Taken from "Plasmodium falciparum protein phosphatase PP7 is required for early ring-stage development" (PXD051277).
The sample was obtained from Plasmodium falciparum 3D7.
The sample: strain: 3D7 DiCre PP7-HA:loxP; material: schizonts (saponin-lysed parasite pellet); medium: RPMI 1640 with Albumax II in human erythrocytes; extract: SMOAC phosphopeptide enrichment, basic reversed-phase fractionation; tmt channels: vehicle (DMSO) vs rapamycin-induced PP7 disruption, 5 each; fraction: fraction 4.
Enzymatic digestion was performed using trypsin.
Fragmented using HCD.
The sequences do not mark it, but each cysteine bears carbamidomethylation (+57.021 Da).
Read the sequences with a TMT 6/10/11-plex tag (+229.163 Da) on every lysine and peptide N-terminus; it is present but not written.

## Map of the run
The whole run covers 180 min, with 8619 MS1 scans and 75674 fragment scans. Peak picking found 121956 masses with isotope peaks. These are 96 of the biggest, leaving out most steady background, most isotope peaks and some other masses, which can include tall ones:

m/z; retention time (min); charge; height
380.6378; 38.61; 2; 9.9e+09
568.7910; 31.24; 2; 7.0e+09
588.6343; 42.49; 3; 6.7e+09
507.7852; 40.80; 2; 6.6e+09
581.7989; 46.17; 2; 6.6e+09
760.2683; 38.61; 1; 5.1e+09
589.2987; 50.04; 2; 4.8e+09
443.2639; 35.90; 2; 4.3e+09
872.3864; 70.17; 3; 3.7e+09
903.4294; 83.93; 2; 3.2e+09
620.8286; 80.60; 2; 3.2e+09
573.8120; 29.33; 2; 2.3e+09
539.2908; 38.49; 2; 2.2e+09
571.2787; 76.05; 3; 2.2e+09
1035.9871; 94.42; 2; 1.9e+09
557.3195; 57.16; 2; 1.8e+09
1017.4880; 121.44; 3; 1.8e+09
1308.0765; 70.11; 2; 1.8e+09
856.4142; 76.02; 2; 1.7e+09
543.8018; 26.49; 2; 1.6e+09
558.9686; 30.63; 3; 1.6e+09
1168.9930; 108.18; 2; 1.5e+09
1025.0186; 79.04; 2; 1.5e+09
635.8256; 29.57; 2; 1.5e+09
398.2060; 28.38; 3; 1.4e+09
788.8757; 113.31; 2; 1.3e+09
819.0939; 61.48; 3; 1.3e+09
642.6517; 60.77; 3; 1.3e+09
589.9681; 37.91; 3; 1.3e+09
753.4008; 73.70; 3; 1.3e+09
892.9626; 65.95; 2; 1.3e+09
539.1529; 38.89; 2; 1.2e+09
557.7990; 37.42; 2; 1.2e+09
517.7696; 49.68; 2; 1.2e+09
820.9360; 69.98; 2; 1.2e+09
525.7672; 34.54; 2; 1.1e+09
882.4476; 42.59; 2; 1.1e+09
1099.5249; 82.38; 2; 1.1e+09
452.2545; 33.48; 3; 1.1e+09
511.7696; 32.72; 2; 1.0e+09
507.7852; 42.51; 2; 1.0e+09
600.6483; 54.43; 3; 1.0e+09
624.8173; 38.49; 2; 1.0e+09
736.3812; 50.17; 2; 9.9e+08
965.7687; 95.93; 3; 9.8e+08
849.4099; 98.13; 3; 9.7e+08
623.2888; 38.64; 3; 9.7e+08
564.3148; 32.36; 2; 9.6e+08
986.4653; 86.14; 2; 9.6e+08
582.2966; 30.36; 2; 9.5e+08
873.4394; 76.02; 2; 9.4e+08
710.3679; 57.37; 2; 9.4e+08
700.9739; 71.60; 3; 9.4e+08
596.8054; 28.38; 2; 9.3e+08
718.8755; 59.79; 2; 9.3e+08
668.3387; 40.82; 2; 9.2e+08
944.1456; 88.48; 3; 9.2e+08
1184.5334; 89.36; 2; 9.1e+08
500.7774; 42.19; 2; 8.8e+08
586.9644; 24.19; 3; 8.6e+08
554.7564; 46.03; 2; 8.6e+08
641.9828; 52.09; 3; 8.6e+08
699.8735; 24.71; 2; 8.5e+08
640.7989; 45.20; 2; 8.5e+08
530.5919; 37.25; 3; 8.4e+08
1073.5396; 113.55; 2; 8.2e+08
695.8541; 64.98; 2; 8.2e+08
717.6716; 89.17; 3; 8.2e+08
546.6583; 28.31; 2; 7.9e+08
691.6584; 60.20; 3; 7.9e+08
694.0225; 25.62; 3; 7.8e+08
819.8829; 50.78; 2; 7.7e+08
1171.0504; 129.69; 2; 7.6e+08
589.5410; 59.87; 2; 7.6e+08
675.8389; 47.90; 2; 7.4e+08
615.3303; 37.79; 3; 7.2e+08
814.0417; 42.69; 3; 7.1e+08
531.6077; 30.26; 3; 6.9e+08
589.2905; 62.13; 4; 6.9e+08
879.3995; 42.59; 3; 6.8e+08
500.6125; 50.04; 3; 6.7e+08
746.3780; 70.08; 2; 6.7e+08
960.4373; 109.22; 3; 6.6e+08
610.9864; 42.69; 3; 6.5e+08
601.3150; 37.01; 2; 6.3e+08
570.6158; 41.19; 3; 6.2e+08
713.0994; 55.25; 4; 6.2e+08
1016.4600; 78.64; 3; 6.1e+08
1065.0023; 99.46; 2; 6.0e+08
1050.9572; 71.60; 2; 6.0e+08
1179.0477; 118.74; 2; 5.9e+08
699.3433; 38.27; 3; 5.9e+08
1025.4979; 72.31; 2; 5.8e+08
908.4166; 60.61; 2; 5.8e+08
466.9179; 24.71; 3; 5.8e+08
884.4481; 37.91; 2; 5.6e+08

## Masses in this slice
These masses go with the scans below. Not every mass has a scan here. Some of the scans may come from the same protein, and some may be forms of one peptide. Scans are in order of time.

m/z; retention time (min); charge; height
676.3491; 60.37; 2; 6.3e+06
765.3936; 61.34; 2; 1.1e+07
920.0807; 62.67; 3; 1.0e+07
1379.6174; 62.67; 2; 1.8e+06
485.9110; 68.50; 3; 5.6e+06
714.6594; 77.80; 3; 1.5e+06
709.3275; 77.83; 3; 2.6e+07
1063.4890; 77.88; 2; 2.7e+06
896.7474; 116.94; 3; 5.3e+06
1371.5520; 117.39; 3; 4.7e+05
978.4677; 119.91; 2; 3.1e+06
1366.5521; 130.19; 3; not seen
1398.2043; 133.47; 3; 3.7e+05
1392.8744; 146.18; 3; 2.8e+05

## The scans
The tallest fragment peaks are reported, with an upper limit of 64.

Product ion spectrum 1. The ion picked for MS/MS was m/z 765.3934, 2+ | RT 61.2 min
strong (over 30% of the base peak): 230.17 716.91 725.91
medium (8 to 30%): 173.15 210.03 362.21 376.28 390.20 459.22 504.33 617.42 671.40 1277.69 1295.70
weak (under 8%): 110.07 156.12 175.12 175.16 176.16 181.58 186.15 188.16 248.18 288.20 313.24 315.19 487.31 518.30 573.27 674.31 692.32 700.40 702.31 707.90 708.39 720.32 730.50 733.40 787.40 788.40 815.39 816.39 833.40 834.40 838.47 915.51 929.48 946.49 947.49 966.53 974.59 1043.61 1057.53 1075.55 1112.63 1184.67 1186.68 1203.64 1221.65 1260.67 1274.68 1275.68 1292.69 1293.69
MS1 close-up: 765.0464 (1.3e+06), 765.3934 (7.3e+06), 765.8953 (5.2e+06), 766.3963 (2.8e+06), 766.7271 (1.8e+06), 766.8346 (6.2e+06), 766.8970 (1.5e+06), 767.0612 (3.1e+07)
Fragment annotation: 230.17: whole tag, 362.21: a1, 376.28: y1, 390.20: b1, 459.22: b2-H3PO4, 487.31: y2-NH3, 504.33: y2, 573.27: b3-H3PO4, 617.42: y3, 702.31: b4-H3PO4, 730.50: y4, 815.39: b5-H3PO4
What it could be: {"CS[+79.9663]NEIIQK": 0.99}

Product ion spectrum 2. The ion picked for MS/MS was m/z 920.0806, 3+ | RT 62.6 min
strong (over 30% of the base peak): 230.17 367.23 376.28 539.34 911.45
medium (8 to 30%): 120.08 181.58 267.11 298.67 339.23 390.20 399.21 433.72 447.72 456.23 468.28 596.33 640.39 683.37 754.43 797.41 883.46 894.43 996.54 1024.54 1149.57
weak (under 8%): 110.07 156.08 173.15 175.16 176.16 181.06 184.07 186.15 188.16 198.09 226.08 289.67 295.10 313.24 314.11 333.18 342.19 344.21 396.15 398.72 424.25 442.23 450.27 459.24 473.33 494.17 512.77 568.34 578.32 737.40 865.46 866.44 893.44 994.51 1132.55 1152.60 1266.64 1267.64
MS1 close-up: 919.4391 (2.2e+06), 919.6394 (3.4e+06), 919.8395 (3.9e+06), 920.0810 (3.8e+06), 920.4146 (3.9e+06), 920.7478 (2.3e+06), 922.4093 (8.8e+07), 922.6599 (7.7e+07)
Fragment annotation: 110.07: imm H, 120.08: imm F, 230.17: whole tag, 289.67: b3-H2O^2, 298.67: b3^2, 333.18: b4-H2O^2, 339.23: a1, 342.19: b4^2, 367.23: b1, 376.28: y1, 390.20: b5-H2O^2, 399.21: b5^2, 447.72: b6-NH3^2, 450.27: b2-H2O, 456.23: b6^2, 468.28: b2, 512.77: b7^2, 539.34: y2, 568.34: a3, 578.32: b3-H2O, 596.33: b3, 640.39: y3, 683.37: b4, 737.40: y4-NH3, 754.43: y4, 797.41: b5, 865.46: y5-H2O, 866.44: y5-NH3, 883.46: y5, 893.44: b6-H2O, 894.43: b6-NH3, 911.45: b6, 994.51: y6-NH3, 996.54: a7, 1024.54: b7, 1152.60: b8, 1266.64: b9, 1267.64: b9+i
What it could be: {"HTQSNNIQNFS[+79.9663]S[+79.9663]QENTYK": 0.99}

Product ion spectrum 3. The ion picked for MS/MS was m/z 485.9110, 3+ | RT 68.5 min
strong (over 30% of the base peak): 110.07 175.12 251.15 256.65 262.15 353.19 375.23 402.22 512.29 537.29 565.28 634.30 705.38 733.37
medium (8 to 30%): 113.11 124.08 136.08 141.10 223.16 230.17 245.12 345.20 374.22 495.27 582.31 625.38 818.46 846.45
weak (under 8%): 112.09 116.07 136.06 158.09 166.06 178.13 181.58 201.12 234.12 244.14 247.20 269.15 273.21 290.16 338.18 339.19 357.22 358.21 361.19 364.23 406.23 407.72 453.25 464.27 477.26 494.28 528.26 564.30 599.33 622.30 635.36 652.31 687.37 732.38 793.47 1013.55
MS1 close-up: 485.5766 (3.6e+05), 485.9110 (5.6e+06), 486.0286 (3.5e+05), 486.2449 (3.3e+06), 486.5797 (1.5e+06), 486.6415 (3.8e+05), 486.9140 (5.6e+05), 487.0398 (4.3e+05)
Fragment annotation: 110.07: imm H, 112.09: imm R-NH3, 136.08: imm Y, 158.09: y1-NH3, 175.12: y1, 201.12: int(LS), 223.16: int(IH-CO), 230.17: whole tag, 244.14: y2-H2O, 245.12: y2-NH3, 251.15: int(IH), 256.65: y4^2, 262.15: y2, 338.18: int(HLS), 345.20: b1, 357.22: y3-H2O, 358.21: y3-NH3, 364.23: int(IHL), 374.22: a2, 375.23: y3, 402.22: b2, 453.25: prec-H3PO4^3, 494.28: y4-H2O, 495.27: y4-NH3, 512.29: y4, 537.29: a3, 565.28: b3, 625.38: y5, 634.30: b4-H3PO4, 733.37: b5-H3PO4, 793.47: y7-H3PO4, 846.45: b6-H3PO4, 1013.55: y9-H3PO4
What it could be: {"DGYS[+79.9663]VIHLSR": 0.99}

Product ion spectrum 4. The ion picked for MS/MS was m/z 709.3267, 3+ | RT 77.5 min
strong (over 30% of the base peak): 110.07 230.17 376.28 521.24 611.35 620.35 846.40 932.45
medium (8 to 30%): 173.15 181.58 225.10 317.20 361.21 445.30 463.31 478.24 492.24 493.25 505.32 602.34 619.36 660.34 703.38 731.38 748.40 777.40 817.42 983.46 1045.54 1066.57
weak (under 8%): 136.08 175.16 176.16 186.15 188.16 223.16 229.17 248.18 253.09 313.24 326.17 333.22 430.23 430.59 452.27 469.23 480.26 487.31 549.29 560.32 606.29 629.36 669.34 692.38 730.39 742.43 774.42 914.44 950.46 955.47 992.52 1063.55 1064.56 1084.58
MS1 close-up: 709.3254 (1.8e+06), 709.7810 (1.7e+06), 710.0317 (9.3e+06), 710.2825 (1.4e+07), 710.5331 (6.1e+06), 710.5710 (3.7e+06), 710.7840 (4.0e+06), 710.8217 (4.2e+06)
Fragment annotation: 110.07: imm H, 225.10: int(DH-CO), 230.17: whole tag, 253.09: int(DH), 326.17: int(PLD), 333.22: a1, 361.21: b1, 376.28: y1, 487.31: y2-H2O, 492.24: b6^2, 493.25: a2, 505.32: y2, 521.24: b2, 606.29: b8^2, 619.36: y3, 703.38: a4, 730.39: y4-H2O, 731.38: b4, 748.40: y4, 817.42: y5-H3PO4, 846.40: b5, 932.45: y6-H3PO4, 955.47: a6, 983.46: b6, 1045.54: y7-H3PO4
What it could be: {"MCPLDHIDS[+79.9663]ENEK": 0.99}

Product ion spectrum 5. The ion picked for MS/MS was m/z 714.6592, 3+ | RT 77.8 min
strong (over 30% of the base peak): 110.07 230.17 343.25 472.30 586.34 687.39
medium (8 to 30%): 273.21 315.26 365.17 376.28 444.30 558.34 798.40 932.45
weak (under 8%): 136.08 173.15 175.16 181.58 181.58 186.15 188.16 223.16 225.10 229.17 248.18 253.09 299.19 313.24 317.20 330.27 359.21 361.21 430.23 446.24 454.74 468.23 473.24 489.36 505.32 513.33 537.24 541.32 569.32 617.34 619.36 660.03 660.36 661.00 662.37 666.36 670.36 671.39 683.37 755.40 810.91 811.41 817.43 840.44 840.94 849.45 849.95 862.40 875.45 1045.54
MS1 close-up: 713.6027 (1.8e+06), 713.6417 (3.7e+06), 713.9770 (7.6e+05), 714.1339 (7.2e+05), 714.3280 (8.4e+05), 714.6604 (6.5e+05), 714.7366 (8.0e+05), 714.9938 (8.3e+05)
Relative to scan 4, the neutral mass is about 16.00 Da heavier. Shared peaks include that scan's y1, y2 and y3. Moved by the same mass: that scan's b2 to 537.24, b5 to 862.40.
Fragment annotation: 110.07: imm H, 230.17: whole tag, 376.28: y1, 473.24: b2-CH4SO, 505.32: y2, 537.24: b2, 619.36: y3, 683.37: b4-CH4SO, 798.40: b5-CH4SO, 817.43: y5-H3PO4, 862.40: b5, 932.45: y6-H3PO4, 1045.54: y7-H3PO4
What it could be: {"M[+15.9949]CPLDHIDS[+79.9663]ENEK": 0.90}

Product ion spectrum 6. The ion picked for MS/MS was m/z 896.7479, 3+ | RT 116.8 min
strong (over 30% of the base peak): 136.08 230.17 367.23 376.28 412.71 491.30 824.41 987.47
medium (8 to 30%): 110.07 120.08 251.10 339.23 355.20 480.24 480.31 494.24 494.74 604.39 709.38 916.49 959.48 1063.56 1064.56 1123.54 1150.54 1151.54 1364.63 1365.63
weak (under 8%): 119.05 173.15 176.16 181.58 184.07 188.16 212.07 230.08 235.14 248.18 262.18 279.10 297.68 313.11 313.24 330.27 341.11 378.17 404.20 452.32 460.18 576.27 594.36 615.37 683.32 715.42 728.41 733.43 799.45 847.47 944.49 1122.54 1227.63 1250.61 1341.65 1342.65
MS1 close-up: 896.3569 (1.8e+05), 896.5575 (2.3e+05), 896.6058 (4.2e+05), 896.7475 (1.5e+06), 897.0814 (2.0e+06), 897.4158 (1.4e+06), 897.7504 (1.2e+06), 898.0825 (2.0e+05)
Fragment annotation: 110.07: imm H, 120.08: imm F, 136.08: imm Y, 230.08: int(ND), 230.17: whole tag, 251.10: int(DY-CO), 279.10: int(DY), 297.68: b3^2, 339.23: a1, 355.20: b4^2, 367.23: b1, 376.28: y1, 378.17: int(YVD), 404.20: b5-NH3^2, 412.71: b5^2, 452.32: a2, 480.31: b2, 491.30: y2, 494.24: b6^2, 494.74: b6^2+i, 594.36: b3, 604.39: y3, 709.38: b4, 715.42: y4-H2O, 733.43: y4, 824.41: b5, 847.47: y5, 916.49: y6-H3PO4, 959.48: a6, 987.47: b6, 1063.56: y7-H3PO4, 1064.56: y7-H3PO4+i, 1122.54: a7, 1150.54: b7, 1151.54: b7+i, 1341.65: y9-H3PO4, 1364.63: b9, 1365.63: b9+i
What it could be: {"HINDDYYVDYFS[+79.9663]NELDK": 0.99}

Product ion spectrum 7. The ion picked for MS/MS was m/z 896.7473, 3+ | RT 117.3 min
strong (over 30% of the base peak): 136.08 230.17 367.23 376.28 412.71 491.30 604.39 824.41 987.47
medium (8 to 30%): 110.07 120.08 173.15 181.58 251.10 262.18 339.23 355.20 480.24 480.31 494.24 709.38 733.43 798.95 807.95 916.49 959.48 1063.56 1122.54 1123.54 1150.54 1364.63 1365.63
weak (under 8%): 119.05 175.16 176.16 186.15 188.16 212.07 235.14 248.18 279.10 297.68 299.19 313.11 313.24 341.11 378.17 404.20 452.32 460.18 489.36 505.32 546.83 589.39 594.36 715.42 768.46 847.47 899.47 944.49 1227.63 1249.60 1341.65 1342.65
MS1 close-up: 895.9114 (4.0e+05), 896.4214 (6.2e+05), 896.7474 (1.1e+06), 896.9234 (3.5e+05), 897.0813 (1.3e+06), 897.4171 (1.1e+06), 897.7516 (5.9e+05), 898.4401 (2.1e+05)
The same precursor as scan 6. The peaks in common include that scan's b6^2, b7, b9, y1, y2, y3, y4 and y5.
Fragment annotation: 110.07: imm H, 120.08: imm F, 136.08: imm Y, 230.17: whole tag, 251.10: int(DY-CO), 279.10: int(DY), 297.68: b3^2, 339.23: a1, 355.20: b4^2, 367.23: b1, 376.28: y1, 378.17: int(YVD), 404.20: b5-NH3^2, 412.71: b5^2, 452.32: a2, 480.31: b2, 491.30: y2, 494.24: b6^2, 594.36: b3, 604.39: y3, 709.38: b4, 715.42: y4-H2O, 733.43: y4, 824.41: b5, 847.47: y5, 916.49: y6-H3PO4, 959.48: a6, 987.47: b6, 1063.56: y7-H3PO4, 1122.54: a7, 1123.54: a7+i, 1150.54: b7, 1249.60: b8, 1341.65: y9-H3PO4, 1342.65: y9-H3PO4+i, 1364.63: b9, 1365.63: b9+i
What it could be: {"HINDDYYVDYFS[+79.9663]NELDK": 0.99}

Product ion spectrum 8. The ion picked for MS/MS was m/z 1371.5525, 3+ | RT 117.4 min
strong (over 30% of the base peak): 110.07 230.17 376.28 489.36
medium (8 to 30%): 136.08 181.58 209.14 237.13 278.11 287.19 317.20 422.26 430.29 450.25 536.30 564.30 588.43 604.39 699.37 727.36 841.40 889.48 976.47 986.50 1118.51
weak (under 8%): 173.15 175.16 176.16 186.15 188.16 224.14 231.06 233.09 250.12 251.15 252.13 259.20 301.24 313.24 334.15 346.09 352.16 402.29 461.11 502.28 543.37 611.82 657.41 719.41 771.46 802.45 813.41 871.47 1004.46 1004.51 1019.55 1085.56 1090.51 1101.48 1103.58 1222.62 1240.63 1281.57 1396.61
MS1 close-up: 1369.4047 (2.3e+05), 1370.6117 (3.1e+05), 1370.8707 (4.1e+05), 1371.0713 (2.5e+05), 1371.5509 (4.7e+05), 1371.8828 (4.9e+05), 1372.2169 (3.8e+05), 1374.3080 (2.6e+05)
Fragment annotation: 110.07: imm H, 136.08: imm Y, 209.14: int(HV-CO), 230.17: whole tag, 231.06: int(DD), 237.13: int(HV), 250.12: int(YN-CO), 251.15: int(IH), 259.20: a1, 278.11: int(YN), 287.19: b1, 346.09: int(DDD), 352.16: int(HVD), 376.28: y1, 422.26: a2, 450.25: b2, 461.11: int(DDDD), 489.36: y2, 536.30: a3, 564.30: b3, 604.39: y3, 699.37: a4, 719.41: y4, 727.36: b4, 802.45: y5-CH4SO, 813.41: a5, 841.40: b5, 976.47: a6, 1004.46: b6, 1090.51: a7, 1101.48: b7-NH3, 1118.51: b7, 1281.57: b8
What it could be: {"GYNYNYNYNY[+79.9663]DDDDDDSSIIHVDS[+79.9663]M[+15.9949]DDLK": 0.25, "GYNYNYNYNYDDDDDDS[+79.9663]SIIHVDS[+79.9663]M[+15.9949]DDLK": 0.20, "GYNYNYNYNYDDDDDDSS[+79.9663]IIHVDS[+79.9663]M[+15.9949]DDLK": 0.20, "GYNYNYNYNYDDDDDDS[+79.9663]S[+79.9663]IIHVDSM[+15.9949]DDLK": 0.10}
Localization is not certain.

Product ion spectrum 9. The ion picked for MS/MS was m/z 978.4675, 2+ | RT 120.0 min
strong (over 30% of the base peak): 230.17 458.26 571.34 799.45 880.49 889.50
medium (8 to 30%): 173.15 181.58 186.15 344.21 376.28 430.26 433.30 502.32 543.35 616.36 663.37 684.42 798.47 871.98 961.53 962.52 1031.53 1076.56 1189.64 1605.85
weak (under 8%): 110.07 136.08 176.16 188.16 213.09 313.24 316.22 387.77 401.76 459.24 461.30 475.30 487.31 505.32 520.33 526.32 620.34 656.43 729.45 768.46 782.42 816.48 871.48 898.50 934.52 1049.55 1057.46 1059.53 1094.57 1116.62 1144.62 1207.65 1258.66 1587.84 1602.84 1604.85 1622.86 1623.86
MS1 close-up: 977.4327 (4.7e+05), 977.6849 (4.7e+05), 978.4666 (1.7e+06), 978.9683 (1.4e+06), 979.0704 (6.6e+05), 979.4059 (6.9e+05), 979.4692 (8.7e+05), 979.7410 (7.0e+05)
Fragment annotation: 136.08: imm Y, 230.17: whole tag, 316.22: a1, 344.21: b1, 376.28: y1, 430.26: a2, 433.30: y2, 458.26: b2, 502.32: y3-H3PO4, 543.35: a3, 571.34: b3, 616.36: y4-H3PO4, 656.43: a4, 684.42: b4, 729.45: y5-H3PO4, 782.42: b5-NH3, 799.45: b5, 934.52: a6, 962.52: b6, 1031.53: b7-H3PO4, 1144.62: b8-H3PO4, 1258.66: b9-H3PO4
What it could be: {"NNILDYS[+79.9663]LNS[+79.9663]GK": 0.99}

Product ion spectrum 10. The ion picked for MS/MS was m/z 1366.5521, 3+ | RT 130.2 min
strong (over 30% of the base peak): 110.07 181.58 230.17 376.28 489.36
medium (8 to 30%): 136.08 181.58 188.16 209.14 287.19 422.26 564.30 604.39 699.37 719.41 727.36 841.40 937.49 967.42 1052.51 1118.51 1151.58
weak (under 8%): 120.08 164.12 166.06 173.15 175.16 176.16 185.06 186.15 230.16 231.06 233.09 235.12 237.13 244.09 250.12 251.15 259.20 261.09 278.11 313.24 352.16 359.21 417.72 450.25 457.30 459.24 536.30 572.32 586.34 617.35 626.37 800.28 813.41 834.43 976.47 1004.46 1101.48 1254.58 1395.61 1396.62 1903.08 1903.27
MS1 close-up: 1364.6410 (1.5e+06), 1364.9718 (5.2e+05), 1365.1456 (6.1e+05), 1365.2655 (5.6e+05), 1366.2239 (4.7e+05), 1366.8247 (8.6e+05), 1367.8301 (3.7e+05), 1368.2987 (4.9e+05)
Fragment annotation: 110.07: imm H, 136.08: imm Y, 209.14: int(HV-CO), 230.17: whole tag, 231.06: int(DD), 237.13: int(HV), 250.12: int(YN-CO), 251.15: int(IH), 259.20: a1, 278.11: int(YN), 287.19: b1, 352.16: int(HVD), 376.28: y1, 422.26: a2, 450.25: b2, 489.36: y2, 536.30: a3, 564.30: b3, 604.39: y3, 699.37: a4, 719.41: y4, 727.36: b4, 813.41: a5, 841.40: b5, 937.49: y6, 976.47: a6, 1004.46: b6, 1052.51: y7, 1101.48: b7-NH3, 1118.51: b7, 1151.58: y8, 1395.61: b9, 1396.62: b9+i
What it could be: {"GYNYNYNYNYDDDDDDS[+79.9663]S[+79.9663]IIHVDSMDDLK via the M+1 peak": 0.40, "GYNYNYNYNY[+79.9663]DDDDDDS[+79.9663]SIIHVDSMDDLK via the M+1 peak": 0.20, "GYNYNYNYNY[+79.9663]DDDDDDSS[+79.9663]IIHVDSMDDLK via the M+1 peak": 0.20, "GYNYNYNY[+79.9663]NYDDDDDDS[+79.9663]SIIHVDSMDDLK via the M+1 peak": 0.05}
Localization is not certain.

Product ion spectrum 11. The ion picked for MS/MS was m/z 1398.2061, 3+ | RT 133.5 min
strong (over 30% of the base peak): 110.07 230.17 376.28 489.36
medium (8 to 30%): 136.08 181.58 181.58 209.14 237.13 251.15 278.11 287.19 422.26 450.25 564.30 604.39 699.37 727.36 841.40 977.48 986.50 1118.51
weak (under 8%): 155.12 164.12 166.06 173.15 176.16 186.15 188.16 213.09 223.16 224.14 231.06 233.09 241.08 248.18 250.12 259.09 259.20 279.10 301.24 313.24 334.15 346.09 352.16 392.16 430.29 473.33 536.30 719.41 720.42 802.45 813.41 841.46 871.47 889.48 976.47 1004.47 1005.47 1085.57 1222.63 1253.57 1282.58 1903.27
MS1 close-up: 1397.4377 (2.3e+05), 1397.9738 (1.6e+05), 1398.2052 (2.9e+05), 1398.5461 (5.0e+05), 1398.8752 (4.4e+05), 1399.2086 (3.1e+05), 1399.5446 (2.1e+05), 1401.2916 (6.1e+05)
Fragment annotation: 110.07: imm H, 136.08: imm Y, 209.14: int(HV-CO), 223.16: int(IH-CO), 230.17: whole tag, 231.06: int(DD), 237.13: int(HV), 250.12: int(YN-CO), 251.15: int(IH), 259.20: a1, 278.11: int(YN), 287.19: b1, 346.09: int(DDD), 352.16: int(HVD), 376.28: y1, 392.16: int(NYN), 422.26: a2, 450.25: b2, 489.36: y2, 536.30: a3, 564.30: b3, 604.39: y3, 699.37: a4, 719.41: y4, 727.36: b4, 802.45: y5-CH4SO, 813.41: a5, 841.40: b5, 976.47: a6, 1004.47: b6, 1005.47: b6+i, 1118.51: b7
What it could be: {"GYNYNYNY[+79.9663]NY[+79.9663]DDDDDDSSIIHVDS[+79.9663]M[+15.9949]DDLK": 0.15, "GYNYNYNYNYDDDDDDS[+79.9663]S[+79.9663]IIHVDS[+79.9663]M[+15.9949]DDLK": 0.10, "GYNYNYNY[+79.9663]NYDDDDDDS[+79.9663]SIIHVDS[+79.9663]M[+15.9949]DDLK": 0.10, "GYNYNYNY[+79.9663]NYDDDDDDSS[+79.9663]IIHVDS[+79.9663]M[+15.9949]DDLK": 0.10}
Localization is not certain.

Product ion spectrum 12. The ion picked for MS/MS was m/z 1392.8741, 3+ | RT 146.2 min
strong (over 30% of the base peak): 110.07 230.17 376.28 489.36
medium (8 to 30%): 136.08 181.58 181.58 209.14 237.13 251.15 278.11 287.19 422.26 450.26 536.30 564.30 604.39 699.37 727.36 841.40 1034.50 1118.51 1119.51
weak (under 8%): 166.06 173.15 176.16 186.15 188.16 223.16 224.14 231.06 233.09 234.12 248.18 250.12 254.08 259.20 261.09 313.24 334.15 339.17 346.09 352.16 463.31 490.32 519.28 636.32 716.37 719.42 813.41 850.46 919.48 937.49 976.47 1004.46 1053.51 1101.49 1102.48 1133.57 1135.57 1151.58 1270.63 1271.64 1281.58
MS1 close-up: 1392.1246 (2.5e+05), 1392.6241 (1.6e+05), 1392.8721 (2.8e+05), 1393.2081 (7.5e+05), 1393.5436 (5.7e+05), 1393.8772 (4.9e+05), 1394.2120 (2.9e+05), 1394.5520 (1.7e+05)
Fragment annotation: 110.07: imm H, 136.08: imm Y, 209.14: int(HV-CO), 223.16: int(IH-CO), 230.17: whole tag, 231.06: int(DD), 237.13: int(HV), 250.12: int(YN-CO), 251.15: int(IH), 259.20: a1, 278.11: int(YN), 287.19: b1, 346.09: int(DDD), 352.16: int(HVD), 376.28: y1, 422.26: a2, 450.26: b2, 489.36: y2, 536.30: a3, 564.30: b3, 604.39: y3, 699.37: a4, 719.42: y4, 727.36: b4, 813.41: a5, 841.40: b5, 850.46: y5, 919.48: y6-H3PO4, 976.47: a6, 1004.46: b6, 1034.50: y7-H3PO4, 1101.49: b7-NH3, 1102.48: b7-NH3+i, 1118.51: b7, 1119.51: b7+i, 1133.57: y8-H3PO4, 1270.63: y9-H3PO4, 1271.64: y9-H3PO4+i, 1281.58: b8
What it could be: {"GYNYNYNYNYDDDDDDS[+79.9663]S[+79.9663]IIHVDS[+79.9663]MDDLK": 0.30, "GYNYNYNYNY[+79.9663]DDDDDDS[+79.9663]SIIHVDS[+79.9663]MDDLK": 0.30, "GYNYNYNYNY[+79.9663]DDDDDDSS[+79.9663]IIHVDS[+79.9663]MDDLK": 0.25}
Localization is not certain.

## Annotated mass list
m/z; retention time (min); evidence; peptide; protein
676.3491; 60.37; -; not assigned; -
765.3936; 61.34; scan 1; CS[+79.9663]NEIIQK; Malaria antigen (Q8IE65)
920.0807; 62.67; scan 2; HTQSNNIQNFS[+79.9663]S[+79.9663]QENTYK; Malaria antigen (Q8IE65)
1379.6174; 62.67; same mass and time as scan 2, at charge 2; HTQSNNIQNFS[+79.9663]S[+79.9663]QENTYK; Malaria antigen (Q8IE65)
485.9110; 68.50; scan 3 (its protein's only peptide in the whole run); DGYS[+79.9663]VIHLSR; Nucleoplasmin-like domain-containing protein (C0H4U4) (rests on one peptide)
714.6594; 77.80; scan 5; M[+15.9949]CPLDHIDS[+79.9663]ENEK; Malaria antigen (Q8IE65)
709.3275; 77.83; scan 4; MCPLDHIDS[+79.9663]ENEK; Malaria antigen (Q8IE65)
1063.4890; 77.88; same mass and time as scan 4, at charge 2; MCPLDHIDS[+79.9663]ENEK; Malaria antigen (Q8IE65)
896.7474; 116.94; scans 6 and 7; HINDDYYVDYFS[+79.9663]NELDK; Malaria antigen (Q8IE65)
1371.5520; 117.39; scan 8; GYNYNYNYNY[+79.9663]DDDDDDSSIIHVDS[+79.9663]M[+15.9949]DDLK (only a guess); Malaria antigen (Q8IE65), if the peptide is right
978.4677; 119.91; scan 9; NNILDYS[+79.9663]LNS[+79.9663]GK; Malaria antigen (Q8IE65)
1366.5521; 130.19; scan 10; GYNYNYNYNYDDDDDDS[+79.9663]S[+79.9663]IIHVDSMDDLK via the M+1 peak (site uncertain); Malaria antigen (Q8IE65)
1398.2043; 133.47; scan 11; GYNYNYNY[+79.9663]NY[+79.9663]DDDDDDSSIIHVDS[+79.9663]M[+15.9949]DDLK (only a guess); Malaria antigen (Q8IE65), if the peptide is right
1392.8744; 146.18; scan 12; GYNYNYNYNYDDDDDDS[+79.9663]S[+79.9663]IIHVDS[+79.9663]MDDLK (site uncertain); Malaria antigen (Q8IE65)

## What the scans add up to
- Scans 1, 2, 4, 5, 6, 7, 9, 10 and 12: 6 peptides of Malaria antigen (PF3D7_1325400, Q8IE65). These scans cover residues 1017-1057, 1214-1231, 1245-1252, 1292-1308 and 3310-3322 of its 3519 residues. Scans 8 and 11 may belong here too.